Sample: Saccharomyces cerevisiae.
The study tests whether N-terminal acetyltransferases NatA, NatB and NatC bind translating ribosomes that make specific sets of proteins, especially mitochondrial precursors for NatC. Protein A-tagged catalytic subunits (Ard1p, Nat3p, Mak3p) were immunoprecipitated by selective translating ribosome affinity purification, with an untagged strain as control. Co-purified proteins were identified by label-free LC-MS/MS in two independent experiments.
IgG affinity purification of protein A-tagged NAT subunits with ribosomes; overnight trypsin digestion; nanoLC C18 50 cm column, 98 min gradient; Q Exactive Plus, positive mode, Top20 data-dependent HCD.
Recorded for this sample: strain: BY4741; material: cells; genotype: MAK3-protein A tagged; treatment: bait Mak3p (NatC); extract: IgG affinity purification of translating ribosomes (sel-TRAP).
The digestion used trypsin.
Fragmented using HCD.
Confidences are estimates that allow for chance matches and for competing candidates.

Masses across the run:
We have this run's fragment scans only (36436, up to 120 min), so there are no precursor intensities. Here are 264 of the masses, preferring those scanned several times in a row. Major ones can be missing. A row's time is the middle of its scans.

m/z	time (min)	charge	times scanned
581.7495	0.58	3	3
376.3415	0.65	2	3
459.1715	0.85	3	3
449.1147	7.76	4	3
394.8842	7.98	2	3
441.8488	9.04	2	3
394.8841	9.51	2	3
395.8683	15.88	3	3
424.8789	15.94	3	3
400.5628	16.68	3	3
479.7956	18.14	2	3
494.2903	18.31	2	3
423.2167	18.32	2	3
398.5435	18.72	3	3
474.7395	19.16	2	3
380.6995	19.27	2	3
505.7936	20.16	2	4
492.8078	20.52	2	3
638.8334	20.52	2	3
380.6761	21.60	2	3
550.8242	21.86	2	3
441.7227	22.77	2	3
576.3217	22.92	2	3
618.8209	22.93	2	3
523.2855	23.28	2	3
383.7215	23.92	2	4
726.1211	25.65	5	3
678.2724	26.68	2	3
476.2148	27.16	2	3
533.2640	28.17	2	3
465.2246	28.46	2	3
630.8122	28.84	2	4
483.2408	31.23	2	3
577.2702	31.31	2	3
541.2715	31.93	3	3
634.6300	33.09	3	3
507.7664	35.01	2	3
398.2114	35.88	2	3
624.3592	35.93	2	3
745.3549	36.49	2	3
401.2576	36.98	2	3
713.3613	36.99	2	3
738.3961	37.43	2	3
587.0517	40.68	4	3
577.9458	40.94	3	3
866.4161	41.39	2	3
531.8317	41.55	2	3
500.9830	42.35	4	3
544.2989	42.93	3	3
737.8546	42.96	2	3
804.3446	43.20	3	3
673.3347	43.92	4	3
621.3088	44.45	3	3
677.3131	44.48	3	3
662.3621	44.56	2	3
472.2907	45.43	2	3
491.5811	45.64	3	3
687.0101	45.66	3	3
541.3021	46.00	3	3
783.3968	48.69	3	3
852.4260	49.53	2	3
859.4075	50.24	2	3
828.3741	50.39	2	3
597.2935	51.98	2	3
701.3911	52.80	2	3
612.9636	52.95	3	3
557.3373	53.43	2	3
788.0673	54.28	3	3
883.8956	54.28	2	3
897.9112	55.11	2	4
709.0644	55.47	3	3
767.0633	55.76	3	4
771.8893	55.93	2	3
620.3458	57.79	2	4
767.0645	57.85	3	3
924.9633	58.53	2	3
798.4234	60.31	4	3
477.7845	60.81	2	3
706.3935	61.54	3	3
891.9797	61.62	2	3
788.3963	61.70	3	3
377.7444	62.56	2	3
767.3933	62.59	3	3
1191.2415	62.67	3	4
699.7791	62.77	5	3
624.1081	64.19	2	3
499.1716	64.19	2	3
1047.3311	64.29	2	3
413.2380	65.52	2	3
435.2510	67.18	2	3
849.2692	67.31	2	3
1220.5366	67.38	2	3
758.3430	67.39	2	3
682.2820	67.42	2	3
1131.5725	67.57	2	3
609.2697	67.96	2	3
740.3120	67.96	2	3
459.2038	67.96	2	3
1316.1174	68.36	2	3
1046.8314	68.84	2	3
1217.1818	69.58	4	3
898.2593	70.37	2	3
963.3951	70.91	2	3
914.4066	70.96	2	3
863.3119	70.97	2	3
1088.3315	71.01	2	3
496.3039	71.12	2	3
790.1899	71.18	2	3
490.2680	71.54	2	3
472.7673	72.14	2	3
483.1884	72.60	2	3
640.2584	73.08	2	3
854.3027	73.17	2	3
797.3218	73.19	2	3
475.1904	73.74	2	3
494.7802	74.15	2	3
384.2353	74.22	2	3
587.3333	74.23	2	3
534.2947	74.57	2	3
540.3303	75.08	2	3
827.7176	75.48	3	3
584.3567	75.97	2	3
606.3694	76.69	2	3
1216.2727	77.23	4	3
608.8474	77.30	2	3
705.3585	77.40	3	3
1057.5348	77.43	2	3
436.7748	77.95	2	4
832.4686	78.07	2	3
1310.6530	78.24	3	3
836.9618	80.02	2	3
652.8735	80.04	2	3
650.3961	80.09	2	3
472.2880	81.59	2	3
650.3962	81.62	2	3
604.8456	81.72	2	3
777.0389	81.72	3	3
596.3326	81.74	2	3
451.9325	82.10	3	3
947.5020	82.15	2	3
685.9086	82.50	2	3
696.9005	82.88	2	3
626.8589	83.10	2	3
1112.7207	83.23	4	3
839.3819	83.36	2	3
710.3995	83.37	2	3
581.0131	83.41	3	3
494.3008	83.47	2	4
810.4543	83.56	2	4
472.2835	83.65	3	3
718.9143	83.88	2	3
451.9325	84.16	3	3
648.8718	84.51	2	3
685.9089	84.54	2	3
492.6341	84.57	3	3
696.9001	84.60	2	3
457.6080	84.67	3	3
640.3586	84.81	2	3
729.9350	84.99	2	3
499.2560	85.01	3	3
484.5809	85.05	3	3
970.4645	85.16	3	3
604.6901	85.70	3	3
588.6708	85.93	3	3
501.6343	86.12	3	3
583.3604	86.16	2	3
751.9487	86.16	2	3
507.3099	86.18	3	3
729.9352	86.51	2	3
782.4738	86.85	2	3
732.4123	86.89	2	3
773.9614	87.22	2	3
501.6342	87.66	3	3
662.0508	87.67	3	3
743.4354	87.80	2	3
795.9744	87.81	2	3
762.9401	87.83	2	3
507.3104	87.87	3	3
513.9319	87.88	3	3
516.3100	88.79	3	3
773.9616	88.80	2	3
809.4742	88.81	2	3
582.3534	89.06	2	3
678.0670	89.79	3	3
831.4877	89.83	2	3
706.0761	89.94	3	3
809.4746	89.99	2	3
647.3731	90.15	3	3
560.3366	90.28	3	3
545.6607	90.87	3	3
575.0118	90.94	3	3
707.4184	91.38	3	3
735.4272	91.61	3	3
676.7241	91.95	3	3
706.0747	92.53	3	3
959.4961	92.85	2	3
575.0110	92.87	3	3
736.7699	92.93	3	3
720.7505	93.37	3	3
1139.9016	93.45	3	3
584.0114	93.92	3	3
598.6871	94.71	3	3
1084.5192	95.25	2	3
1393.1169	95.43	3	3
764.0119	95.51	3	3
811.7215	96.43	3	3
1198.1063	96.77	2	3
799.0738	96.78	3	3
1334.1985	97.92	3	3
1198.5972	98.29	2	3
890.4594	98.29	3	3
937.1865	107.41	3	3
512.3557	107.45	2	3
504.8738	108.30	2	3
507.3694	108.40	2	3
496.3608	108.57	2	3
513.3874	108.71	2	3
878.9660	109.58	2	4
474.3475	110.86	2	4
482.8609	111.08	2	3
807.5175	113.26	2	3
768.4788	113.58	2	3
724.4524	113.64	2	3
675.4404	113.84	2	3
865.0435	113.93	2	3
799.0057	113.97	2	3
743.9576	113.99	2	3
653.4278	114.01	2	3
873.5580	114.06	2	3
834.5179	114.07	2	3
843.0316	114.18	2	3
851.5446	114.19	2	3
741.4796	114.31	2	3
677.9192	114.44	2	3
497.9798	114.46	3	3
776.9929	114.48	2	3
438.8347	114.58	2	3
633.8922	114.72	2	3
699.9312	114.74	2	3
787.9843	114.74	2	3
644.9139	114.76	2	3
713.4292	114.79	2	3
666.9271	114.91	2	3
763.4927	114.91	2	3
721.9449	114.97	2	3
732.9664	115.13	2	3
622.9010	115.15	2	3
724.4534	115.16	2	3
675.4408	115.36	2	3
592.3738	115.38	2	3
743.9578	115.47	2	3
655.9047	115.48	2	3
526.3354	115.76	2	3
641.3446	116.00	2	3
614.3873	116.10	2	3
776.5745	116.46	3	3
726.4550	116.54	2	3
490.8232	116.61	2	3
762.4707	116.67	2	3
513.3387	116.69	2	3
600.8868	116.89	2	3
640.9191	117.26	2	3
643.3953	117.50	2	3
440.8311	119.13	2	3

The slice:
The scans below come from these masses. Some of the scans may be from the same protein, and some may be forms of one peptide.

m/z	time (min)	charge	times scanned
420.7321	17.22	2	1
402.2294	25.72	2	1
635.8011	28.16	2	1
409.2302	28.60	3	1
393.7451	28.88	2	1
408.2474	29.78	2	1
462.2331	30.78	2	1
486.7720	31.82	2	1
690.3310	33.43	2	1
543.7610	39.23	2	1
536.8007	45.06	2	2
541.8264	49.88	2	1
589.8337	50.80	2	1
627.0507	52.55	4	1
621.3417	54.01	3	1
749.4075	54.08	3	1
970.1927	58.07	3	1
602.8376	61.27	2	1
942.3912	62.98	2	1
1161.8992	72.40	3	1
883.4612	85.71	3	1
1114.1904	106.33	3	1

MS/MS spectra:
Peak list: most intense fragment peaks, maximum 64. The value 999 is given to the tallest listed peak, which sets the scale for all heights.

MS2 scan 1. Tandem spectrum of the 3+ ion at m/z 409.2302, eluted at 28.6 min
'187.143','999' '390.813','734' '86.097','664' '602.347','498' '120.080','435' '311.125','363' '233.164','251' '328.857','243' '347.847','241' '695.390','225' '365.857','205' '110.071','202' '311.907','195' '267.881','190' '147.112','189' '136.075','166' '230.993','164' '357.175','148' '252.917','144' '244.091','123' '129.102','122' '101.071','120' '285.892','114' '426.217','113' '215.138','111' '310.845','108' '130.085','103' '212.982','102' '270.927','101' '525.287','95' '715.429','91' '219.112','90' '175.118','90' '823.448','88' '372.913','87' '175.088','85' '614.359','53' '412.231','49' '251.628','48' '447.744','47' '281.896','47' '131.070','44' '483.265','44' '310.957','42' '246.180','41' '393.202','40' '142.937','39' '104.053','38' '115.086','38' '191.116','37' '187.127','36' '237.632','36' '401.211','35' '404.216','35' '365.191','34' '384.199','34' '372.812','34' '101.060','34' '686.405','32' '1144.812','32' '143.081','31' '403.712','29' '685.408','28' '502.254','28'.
Leading candidate: LFAAQGIVHNR
Confidence: almost certain, 99%
Protein: Elongator complex protein 4 (ELP4, Q02884)
Identified fragments:
- immonium L/I, 86.097
- immonium F, 120.080
- a2, 233.164
- y6, 695.390
- immonium H, 110.071
- immonium Q, 101.071
- y3, 426.217
- y4, 525.287
- y1, 175.118
- y7, 823.448
- y7++, 412.231
- y8++, 447.744
- y9++, 483.265
- y7-NH3++, 403.712

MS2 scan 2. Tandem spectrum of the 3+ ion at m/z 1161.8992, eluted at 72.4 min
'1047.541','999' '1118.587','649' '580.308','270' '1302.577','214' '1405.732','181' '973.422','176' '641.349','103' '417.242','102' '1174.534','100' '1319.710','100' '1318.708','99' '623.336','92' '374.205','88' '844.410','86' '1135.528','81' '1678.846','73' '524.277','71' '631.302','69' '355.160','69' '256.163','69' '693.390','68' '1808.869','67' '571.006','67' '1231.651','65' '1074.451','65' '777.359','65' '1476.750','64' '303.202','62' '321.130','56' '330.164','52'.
Leading candidate: VETPTISMEDAQPLYMSNASSLAPQEIYNVGK
Confidence: highly likely, 90%
Protein: U3 small nucleolar RNA-associated protein MPP10 (MPP10, P47083)
Identified fragments:
- y9, 1047.541
- y10, 1118.587
- y5, 580.308
- b12, 1302.577
- y13, 1405.732
- b6, 641.349
- y4, 417.242
- b11, 1174.534
- y12 isotope, 1319.710
- y12, 1318.708
- b6-H2O, 623.336
- internal PLY, 374.205
- y9++, 524.277
- internal PQEIY, 631.302
- internal PQE, 355.160
- y6, 693.390
- y17, 1808.869
- y11, 1231.651
- y14, 1476.750
- y3, 303.202
- b3, 330.164

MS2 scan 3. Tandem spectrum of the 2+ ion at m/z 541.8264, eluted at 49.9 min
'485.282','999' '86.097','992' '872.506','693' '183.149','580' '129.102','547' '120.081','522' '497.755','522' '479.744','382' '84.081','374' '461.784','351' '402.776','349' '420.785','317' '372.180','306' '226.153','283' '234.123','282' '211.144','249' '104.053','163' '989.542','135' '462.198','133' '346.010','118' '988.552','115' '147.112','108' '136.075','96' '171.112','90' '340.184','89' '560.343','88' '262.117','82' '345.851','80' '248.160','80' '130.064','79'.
Leading candidate: no peptide assigned

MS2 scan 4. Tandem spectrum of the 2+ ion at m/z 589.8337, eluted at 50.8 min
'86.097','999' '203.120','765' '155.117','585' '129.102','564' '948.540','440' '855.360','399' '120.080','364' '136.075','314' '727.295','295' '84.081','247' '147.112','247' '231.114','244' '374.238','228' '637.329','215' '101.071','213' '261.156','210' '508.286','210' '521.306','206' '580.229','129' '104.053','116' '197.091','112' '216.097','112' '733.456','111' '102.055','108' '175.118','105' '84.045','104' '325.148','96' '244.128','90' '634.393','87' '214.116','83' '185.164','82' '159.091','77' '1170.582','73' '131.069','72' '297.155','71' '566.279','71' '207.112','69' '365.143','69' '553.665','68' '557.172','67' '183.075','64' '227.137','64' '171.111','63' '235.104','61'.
Leading candidate: VMSQVLFLNK
Confidence: almost certain, 99%
Protein: Protein TMA108 (TMA108, P40462)
Identified fragments:
- immonium L/I, 86.097
- a2, 203.120
- y1-H2O, 129.102
- y8, 948.540
- immonium F, 120.080
- immonium K-NH3, 84.081
- y1, 147.112
- b2, 231.114
- y3, 374.238
- immonium Q, 101.071
- y2, 261.156
- y4, 521.306
- immonium M, 104.053
- internal SQ, 216.097
- y6, 733.456
- immonium Q-NH3, 84.045
- y2-NH3, 244.128
- y5, 634.393

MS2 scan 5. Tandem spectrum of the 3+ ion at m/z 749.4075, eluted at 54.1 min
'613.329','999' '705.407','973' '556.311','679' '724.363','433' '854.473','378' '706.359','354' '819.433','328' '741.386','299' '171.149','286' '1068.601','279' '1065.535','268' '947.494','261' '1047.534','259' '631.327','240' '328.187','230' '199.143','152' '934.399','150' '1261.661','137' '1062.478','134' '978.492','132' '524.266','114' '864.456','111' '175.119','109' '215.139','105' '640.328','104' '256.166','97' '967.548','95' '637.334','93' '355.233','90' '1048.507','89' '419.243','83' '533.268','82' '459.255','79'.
Leading candidate: TAVEHVLNNSITILQGPPGTGK
Confidence: almost certain, 99%
Protein: Putative ATP-dependent RNA helicase ECM32 (ECM32, P32644)
Identified fragments:
- y7, 613.329
- y6, 556.311
- y8-NH3, 724.363
- y9, 854.473
- y8, 741.386
- y11, 1068.601
- b10, 1065.535
- b10-H2O, 1047.534
- b12-H2O++, 631.327
- b12-H2O, 1261.661
- b9, 978.492
- b10-H2O++, 524.266
- b8, 864.456
- internal IT, 215.139
- b12++, 640.328
- y10, 967.548
- b6, 637.334
- internal ILQ, 355.233
- b10-NH3, 1048.507
- b10++, 533.268
- y5, 459.255

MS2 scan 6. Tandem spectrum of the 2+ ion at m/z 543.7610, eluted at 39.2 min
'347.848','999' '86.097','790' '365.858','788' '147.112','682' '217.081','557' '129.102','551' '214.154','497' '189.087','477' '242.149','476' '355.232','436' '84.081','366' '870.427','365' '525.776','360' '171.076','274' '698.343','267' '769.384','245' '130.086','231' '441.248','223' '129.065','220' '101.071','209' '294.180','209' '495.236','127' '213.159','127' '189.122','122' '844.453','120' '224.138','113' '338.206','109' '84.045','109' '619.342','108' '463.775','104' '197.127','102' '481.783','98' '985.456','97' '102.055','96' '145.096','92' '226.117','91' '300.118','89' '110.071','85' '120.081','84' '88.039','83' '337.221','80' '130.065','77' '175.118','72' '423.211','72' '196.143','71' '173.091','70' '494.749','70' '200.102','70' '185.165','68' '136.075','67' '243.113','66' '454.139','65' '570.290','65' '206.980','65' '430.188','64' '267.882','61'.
Leading candidate: TDTAQEFFK
Confidence: almost certain, 99%
Protein: Eisosome protein SEG1 (SEG1, Q04279)
Identified fragments:
- y1, 147.112
- b2, 217.081
- y1-H2O, 129.102
- a2, 189.087
- immonium K-NH3, 84.081
- y7, 870.427
- y5, 698.343
- y6, 769.384
- y1-NH3, 130.086
- y3, 441.248
- immonium Q, 101.071
- y2, 294.180
- immonium E-H2O, 84.045
- y8, 985.456
- immonium E, 102.055
- b3-H2O, 300.118
- immonium F, 120.081
- immonium D, 88.039
- y4, 570.290
- internal TAQE, 430.188

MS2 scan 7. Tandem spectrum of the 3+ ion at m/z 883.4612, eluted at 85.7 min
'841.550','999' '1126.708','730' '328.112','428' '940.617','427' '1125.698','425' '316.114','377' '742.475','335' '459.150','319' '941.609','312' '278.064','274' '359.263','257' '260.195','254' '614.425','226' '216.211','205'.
Leading candidate: IDEAVAFGVPDDMYGQVVQAAIVLK
Confidence: highly likely, 90%
Protein: Oxalate--CoA ligase (PCS60, P38137)
Identified fragments:
- y8, 841.550
- internal PDD, 328.112
- y9, 940.617
- y11, 1125.698
- internal DEA, 316.114
- y7, 742.475
- internal PDDM, 459.150
- y3, 359.263
- y2, 260.195
- y6, 614.425

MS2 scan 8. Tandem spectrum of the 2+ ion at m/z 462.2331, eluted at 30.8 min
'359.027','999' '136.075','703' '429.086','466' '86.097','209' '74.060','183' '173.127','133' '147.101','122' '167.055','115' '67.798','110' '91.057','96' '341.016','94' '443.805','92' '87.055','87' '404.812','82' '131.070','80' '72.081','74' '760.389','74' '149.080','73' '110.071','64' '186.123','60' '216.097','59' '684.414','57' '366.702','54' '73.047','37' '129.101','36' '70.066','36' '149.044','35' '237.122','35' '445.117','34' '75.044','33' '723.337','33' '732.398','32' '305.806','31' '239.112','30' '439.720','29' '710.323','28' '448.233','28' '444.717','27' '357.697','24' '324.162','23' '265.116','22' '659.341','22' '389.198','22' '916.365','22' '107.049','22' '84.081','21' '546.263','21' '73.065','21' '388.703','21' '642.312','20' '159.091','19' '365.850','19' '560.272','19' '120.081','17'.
Leading candidate: YTELNQR
Confidence: more likely than not, 75%
Protein: Protein INO2 (INO2, P26798), if the peptide is right
Identified fragments:
- immonium Y, 136.075
- immonium L/I, 86.097
- immonium T, 74.060
- immonium N, 87.055
- y6, 760.389
- a2, 237.122
- b2, 265.116
- y5, 659.341
- y5-NH3, 642.312

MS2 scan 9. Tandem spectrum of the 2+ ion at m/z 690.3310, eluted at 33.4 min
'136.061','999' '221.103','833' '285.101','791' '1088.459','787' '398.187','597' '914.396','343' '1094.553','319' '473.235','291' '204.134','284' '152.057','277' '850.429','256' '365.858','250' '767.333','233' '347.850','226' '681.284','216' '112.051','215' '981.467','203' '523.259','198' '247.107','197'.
Leading candidate: M[Oxidation]HLMYTLGPDGK picked at isotope +1
Confidence: highly likely, 85%
Protein: H/ACA ribonucleoprotein complex subunit NOP10 (NOP10, Q6Q547)
Identified fragments:
- b2-CH4SO, 221.103
- b2, 285.101
- b3, 398.187
- y10, 1094.553
- y5, 473.235
- y2, 204.134
- y8, 850.429
- y9, 981.467

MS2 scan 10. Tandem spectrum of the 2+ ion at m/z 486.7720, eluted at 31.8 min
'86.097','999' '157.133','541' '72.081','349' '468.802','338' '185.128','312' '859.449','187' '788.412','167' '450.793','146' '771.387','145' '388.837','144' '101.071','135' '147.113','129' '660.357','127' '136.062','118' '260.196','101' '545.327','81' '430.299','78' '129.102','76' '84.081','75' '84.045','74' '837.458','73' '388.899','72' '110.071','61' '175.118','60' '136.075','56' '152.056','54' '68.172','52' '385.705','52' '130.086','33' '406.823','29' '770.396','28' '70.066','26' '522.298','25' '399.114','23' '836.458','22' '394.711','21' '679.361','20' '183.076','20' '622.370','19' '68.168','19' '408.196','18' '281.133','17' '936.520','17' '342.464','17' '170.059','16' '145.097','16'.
Leading candidate: LASASPLGEK
Confidence: about even, 40%
Protein: Malate synthase 2 (DAL7, P21826), if the peptide is right
Identified fragments:
- immonium L/I, 86.097
- a2, 157.133
- b2, 185.128
- y9, 859.449
- y8, 788.412
- y8-NH3, 771.387
- y1, 147.113
- y1-H2O, 129.102
- immonium K-NH3, 84.081
- immonium E-H2O, 84.045
- y8-H2O++, 385.705
- y1-NH3, 130.086
- y8-H2O, 770.396
- immonium P, 70.066
- y8++, 394.711

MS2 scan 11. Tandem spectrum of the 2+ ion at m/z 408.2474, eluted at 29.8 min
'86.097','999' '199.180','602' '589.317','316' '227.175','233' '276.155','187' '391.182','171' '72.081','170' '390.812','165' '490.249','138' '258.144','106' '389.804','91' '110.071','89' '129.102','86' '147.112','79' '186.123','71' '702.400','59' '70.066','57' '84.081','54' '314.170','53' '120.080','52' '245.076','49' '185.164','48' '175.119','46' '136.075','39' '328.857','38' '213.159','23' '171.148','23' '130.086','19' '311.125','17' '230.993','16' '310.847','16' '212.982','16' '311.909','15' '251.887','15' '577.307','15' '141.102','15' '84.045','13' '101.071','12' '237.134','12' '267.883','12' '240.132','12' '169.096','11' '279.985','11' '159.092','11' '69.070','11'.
Leading candidate: LLVVDEK
Confidence: highly likely, 95%
Protein: Inosine-5'-monophosphate dehydrogenase 2 (IMD2, P38697) (or a close relative)
Identified fragments:
- immonium L/I, 86.097
- a2, 199.180
- y5, 589.317
- b2, 227.175
- y2, 276.155
- y3, 391.182
- immonium V, 72.081
- y4, 490.249
- y2-H2O, 258.144
- y1-H2O, 129.102
- y1, 147.112
- y6, 702.400
- immonium K-NH3, 84.081
- internal VVD, 314.170
- internal DE, 245.076
- internal LV-CO, 185.164
- internal LV, 213.159
- y1-NH3, 130.086
- immonium E-H2O, 84.045

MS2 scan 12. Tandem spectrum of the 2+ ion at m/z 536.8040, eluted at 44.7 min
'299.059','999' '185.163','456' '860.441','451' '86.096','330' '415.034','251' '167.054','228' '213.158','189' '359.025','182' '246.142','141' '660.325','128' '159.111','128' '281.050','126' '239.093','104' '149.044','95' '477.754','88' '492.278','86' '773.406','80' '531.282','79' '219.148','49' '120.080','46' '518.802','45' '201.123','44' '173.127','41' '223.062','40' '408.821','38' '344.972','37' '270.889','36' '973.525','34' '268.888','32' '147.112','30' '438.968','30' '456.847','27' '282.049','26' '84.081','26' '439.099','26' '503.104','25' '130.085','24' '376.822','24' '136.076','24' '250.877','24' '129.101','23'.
Leading candidate: VLSLENELR
Confidence: almost certain, 99%
Protein: Protein STU2 (STU2, P46675)
Identified fragments:
- a2, 185.163
- y7, 860.441
- immonium L/I, 86.096
- b2, 213.158
- y5, 660.325
- y6, 773.406
- y4, 531.282
- y8, 973.525

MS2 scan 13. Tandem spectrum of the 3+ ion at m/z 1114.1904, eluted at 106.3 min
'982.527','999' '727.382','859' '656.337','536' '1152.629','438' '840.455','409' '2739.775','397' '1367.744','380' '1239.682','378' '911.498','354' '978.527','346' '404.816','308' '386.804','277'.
Leading candidate: GFDVGTVMSMLSGSGGGSQSMGASGLAALASQFFK
Confidence: about even, 60%
Protein: [PIN+] prion protein RNQ1 (RNQ1, P25367), if the peptide is right
Identified fragments:
- y9, 982.527
- y6, 727.382
- y5, 656.337
- y11, 1152.629
- y7, 840.455
- y14, 1367.744
- y12, 1239.682
- y8, 911.498

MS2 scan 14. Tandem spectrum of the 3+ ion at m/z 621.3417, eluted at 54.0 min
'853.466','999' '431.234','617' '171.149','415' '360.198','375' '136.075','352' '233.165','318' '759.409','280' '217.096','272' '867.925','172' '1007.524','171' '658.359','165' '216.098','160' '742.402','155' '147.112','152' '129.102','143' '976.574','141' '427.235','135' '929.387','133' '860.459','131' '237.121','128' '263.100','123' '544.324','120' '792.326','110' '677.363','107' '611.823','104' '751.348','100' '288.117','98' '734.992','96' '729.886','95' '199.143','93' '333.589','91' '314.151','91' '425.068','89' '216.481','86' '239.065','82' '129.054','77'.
Leading candidate: VVSQSQIIFTTNIAAGGR
Confidence: almost certain, 99%
Protein: Putative ATP-dependent RNA helicase ECM32 (ECM32, P32644)
Identified fragments:
- y5, 431.234
- a2, 171.149
- y4, 360.198
- y8, 759.409
- y10, 1007.524
- y7, 658.359
- b7, 742.402
- y9, 860.459
- y6, 544.324
- b2, 199.143

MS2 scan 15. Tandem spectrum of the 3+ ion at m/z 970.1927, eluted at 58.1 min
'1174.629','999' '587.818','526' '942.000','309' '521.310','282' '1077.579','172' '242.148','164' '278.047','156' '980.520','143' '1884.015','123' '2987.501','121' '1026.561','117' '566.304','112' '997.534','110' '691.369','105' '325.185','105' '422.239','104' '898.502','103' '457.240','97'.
Leading candidate: LQTVSQQIQPPLNVSTPPPGIFGPQHK
Confidence: highly likely, 90%
Protein: General negative regulator of transcription subunit 4 (MOT2, P34909)
Identified fragments:
- y11, 1174.629
- y11++, 587.818
- y18++, 942.000
- y10, 1077.579
- b2, 242.148
- y9, 980.520
- b9, 1026.561
- y5, 566.304
- y19-NH3++, 997.534
- b3-H2O, 325.185
- internal PPLN, 422.239
- b8, 898.502
- internal SQQI, 457.240

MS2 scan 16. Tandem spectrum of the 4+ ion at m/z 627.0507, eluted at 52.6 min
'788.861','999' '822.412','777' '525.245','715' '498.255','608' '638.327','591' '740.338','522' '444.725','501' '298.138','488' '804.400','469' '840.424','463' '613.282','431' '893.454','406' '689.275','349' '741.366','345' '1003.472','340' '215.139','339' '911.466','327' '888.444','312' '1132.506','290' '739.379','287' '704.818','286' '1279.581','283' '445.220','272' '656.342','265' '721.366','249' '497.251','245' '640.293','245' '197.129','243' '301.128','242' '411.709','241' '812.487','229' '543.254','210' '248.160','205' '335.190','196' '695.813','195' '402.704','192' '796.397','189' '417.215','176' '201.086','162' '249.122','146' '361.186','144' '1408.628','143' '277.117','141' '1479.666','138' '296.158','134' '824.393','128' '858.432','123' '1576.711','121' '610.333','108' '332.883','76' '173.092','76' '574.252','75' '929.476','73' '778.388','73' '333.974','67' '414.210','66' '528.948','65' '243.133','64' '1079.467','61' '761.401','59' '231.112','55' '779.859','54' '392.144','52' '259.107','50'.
Leading candidate: EIYHITTAPAEFEDFKDYSTK
Confidence: almost certain, 99%
Protein: Protein PSP2 (PSP2, P50109)
Identified fragments:
- y13++, 788.861
- b4-H2O, 525.245
- y4, 498.255
- b5-H2O, 638.327
- y12++, 740.338
- y7++, 444.725
- y5-H2O++, 298.138
- b7-H2O, 840.424
- y5, 613.282
- internal PAEFED, 689.275
- y8, 1003.472
- a2, 215.139
- b8-H2O, 911.466
- y7, 888.444
- y9, 1132.506
- b6-H2O, 739.379
- y11++, 704.818
- y10, 1279.581
- b5, 656.342
- y10++, 640.293
- internal YH, 301.128
- b4, 543.254
- y2, 248.160
- y3, 335.190
- y11-H2O++, 695.813
- internal AE, 201.086
- internal EF-CO, 249.122
- y11, 1408.628
- internal EF, 277.117
- y12, 1479.666
- b7, 858.432
- y13, 1576.711
- internal TA, 173.092
- internal PAEFE, 574.252
- b8, 929.476
- internal IYH, 414.210
- b2, 243.133
- y13-H2O++, 779.859
- internal FED, 392.144
- internal EF-H2O, 259.107

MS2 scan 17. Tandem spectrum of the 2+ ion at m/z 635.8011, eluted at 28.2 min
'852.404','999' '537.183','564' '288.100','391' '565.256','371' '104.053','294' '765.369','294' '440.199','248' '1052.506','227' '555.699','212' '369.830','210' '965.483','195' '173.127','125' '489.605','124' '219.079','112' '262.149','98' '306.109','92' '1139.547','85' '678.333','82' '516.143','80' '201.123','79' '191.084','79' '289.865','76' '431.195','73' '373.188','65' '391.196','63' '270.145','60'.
Leading candidate: MSSISSISSESR
Confidence: almost certain, 99%
Protein: Eisosome protein SEG1 (SEG1, Q04279)
Identified fragments:
- y8, 852.404
- b3-H2O, 288.100
- y5, 565.256
- immonium M, 104.053
- y7, 765.369
- y10, 1052.506
- y9, 965.483
- internal SI-CO, 173.127
- b2, 219.079
- y2, 262.149
- b3, 306.109
- y11, 1139.547
- y6, 678.333
- internal SI, 201.123
- a2, 191.084
- y3-H2O, 373.188
- y3, 391.196

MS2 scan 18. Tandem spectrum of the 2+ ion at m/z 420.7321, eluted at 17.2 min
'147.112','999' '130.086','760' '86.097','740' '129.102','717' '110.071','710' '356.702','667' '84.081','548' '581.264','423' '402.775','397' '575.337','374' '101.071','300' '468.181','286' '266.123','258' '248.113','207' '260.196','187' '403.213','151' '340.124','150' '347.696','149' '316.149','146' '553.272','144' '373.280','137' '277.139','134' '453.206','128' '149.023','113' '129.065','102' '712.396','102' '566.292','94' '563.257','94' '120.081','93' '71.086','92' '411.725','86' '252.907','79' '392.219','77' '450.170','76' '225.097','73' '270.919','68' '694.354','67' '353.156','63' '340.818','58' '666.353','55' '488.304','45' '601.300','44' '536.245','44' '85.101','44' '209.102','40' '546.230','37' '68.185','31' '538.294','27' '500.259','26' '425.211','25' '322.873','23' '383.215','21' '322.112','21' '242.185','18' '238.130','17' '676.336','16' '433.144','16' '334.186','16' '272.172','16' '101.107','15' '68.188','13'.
Leading candidate: QDSHIIK
Confidence: highly likely, 85%
Protein: DNA primase small subunit (PRI1, P10363)
Identified fragments:
- y1, 147.112
- y1-NH3, 130.086
- immonium L/I, 86.097
- y1-H2O, 129.102
- immonium H, 110.071
- y6++, 356.702
- immonium K-NH3, 84.081
- b5, 581.264
- a1, 101.071
- b4, 468.181
- y2, 260.196
- internal DSH, 340.124
- y6-H2O++, 347.696
- a5, 553.272
- y3, 373.280
- internal DSHI, 453.206
- y6, 712.396
- b5-H2O, 563.257
- precursor-H2O++, 411.725
- b4-H2O, 450.170
- internal SH, 225.097
- b6, 694.354
- a6, 666.353
- internal DSH-H2O, 322.112
- y2-H2O, 242.185
- b6-H2O, 676.336
- immonium K, 101.107

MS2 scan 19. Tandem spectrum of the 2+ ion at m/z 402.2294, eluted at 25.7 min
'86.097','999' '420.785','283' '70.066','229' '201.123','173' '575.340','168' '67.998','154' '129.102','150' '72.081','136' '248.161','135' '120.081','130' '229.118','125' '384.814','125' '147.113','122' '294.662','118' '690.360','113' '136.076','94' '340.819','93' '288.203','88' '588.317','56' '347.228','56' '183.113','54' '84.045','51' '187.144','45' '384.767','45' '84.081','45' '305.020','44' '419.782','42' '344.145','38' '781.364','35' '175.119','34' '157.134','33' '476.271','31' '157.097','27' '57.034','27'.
Leading candidate: LDVEVTK
Confidence: almost certain, 98%
Protein: DNA primase small subunit (PRI1, P10363)
Identified fragments:
- immonium L/I, 86.097
- a2, 201.123
- y5, 575.340
- y1-H2O, 129.102
- immonium V, 72.081
- y2, 248.161
- b2, 229.118
- y1, 147.113
- y6, 690.360
- y3, 347.228
- immonium E-H2O, 84.045
- immonium K-NH3, 84.081
- internal DVE, 344.145
- y4, 476.271

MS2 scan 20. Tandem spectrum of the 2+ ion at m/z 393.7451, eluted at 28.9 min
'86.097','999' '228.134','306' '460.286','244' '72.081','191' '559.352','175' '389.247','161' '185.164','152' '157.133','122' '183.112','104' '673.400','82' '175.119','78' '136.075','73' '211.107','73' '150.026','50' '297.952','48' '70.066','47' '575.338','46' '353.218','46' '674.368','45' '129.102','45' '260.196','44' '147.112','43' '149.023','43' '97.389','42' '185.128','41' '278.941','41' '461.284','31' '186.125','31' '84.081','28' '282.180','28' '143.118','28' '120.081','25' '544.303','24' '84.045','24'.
Leading candidate: LNVALTR
Confidence: almost certain, 99%
Protein: Putative ATP-dependent RNA helicase ECM32 (ECM32, P32644)
Identified fragments:
- immonium L/I, 86.097
- b2, 228.134
- y4, 460.286
- immonium V, 72.081
- y5, 559.352
- y3, 389.247
- internal AL-CO, 157.133
- y6, 673.400
- y1, 175.119
- b2-NH3, 211.107
- internal AL, 185.128

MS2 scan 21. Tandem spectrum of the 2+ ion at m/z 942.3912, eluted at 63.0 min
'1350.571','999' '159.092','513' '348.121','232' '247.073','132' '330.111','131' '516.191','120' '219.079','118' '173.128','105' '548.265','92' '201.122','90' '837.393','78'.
Leading candidate: DMTWPDDWTSTTQDGK
Confidence: highly likely, 90%
Protein: Methionine aminopeptidase 1 (MAP1, Q01662)
Identified fragments:
- y12, 1350.571
- immonium W, 159.092
- b3, 348.121
- b2, 247.073
- b3-H2O, 330.111
- b4-H2O, 516.191
- a2, 219.079
- y5, 548.265
- y8, 837.393

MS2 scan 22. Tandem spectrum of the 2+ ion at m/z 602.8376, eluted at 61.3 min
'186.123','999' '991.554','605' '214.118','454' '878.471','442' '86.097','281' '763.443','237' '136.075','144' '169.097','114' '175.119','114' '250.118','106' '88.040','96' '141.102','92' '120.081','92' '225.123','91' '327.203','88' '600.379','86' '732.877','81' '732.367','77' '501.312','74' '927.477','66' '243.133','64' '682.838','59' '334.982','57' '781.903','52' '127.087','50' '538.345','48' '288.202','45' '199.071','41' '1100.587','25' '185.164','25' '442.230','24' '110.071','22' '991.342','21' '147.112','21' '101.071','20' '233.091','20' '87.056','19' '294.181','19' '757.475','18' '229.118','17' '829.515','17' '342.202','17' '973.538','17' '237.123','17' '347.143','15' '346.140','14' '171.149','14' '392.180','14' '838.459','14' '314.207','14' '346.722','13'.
Leading candidate: NVLDYVNVIR
Confidence: almost certain, 99%
Protein: DNA primase small subunit (PRI1, P10363)
Identified fragments:
- a2, 186.123
- y8, 991.554
- b2, 214.118
- y7, 878.471
- immonium L/I, 86.097
- y6, 763.443
- immonium Y, 136.075
- y1, 175.119
- immonium D, 88.040
- b3, 327.203
- y5, 600.379
- y4, 501.312
- y2, 288.202
- b4, 442.230
- a1, 87.056
- internal LD, 229.118
- y8-H2O, 973.538
- internal LDY, 392.180

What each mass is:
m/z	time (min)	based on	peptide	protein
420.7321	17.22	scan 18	QDSHIIK	PRI1
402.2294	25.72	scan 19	LDVEVTK	PRI1
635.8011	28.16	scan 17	MSSISSISSESR	SEG1
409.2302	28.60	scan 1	LFAAQGIVHNR	ELP4
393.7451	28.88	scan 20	LNVALTR	ECM32
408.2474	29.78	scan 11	LLVVDEK	IMD2 (or a close relative)
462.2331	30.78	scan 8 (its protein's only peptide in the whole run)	YTELNQR (uncertain)	INO2, if the peptide is right (rests on one peptide)
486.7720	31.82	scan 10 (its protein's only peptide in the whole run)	LASASPLGEK (only a guess)	DAL7, if the peptide is right (rests on one peptide)
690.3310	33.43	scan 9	M[Oxidation]HLMYTLGPDGK picked at isotope +1	NOP10
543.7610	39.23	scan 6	TDTAQEFFK	SEG1
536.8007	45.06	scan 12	VLSLENELR	STU2
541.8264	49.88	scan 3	unlabelled	-
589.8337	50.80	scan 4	VMSQVLFLNK	TMA108
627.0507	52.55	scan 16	EIYHITTAPAEFEDFKDYSTK	PSP2
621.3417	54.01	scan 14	VVSQSQIIFTTNIAAGGR	ECM32
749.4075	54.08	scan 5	TAVEHVLNNSITILQGPPGTGK	ECM32
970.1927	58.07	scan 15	LQTVSQQIQPPLNVSTPPPGIFGPQHK	MOT2
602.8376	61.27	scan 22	NVLDYVNVIR	PRI1
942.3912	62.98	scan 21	DMTWPDDWTSTTQDGK	MAP1
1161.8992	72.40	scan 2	VETPTISMEDAQPLYMSNASSLAPQEIYNVGK	MPP10
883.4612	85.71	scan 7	IDEAVAFGVPDDMYGQVVQAAIVLK	PCS60
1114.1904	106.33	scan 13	GFDVGTVMSMLSGSGGGSQSMGASGLAALASQFFK (uncertain)	RNQ1, if the peptide is right

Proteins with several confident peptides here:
- Scans 5, 14 and 20: 3 peptides of Putative ATP-dependent RNA helicase ECM32 (ECM32, P32644). These scans cover residues 655-676, 789-806 and 1074-1080 of its 1121 residues.
- Scans 6 and 17: 2 peptides of Eisosome protein SEG1 (SEG1, Q04279). These scans cover residues 61-72 and 797-805 of its 960 residues.
- Scans 18, 19 and 22: 3 peptides of DNA primase small subunit (PRI1, P10363). These scans cover residues 186-195, 290-296 and 313-319 of its 409 residues.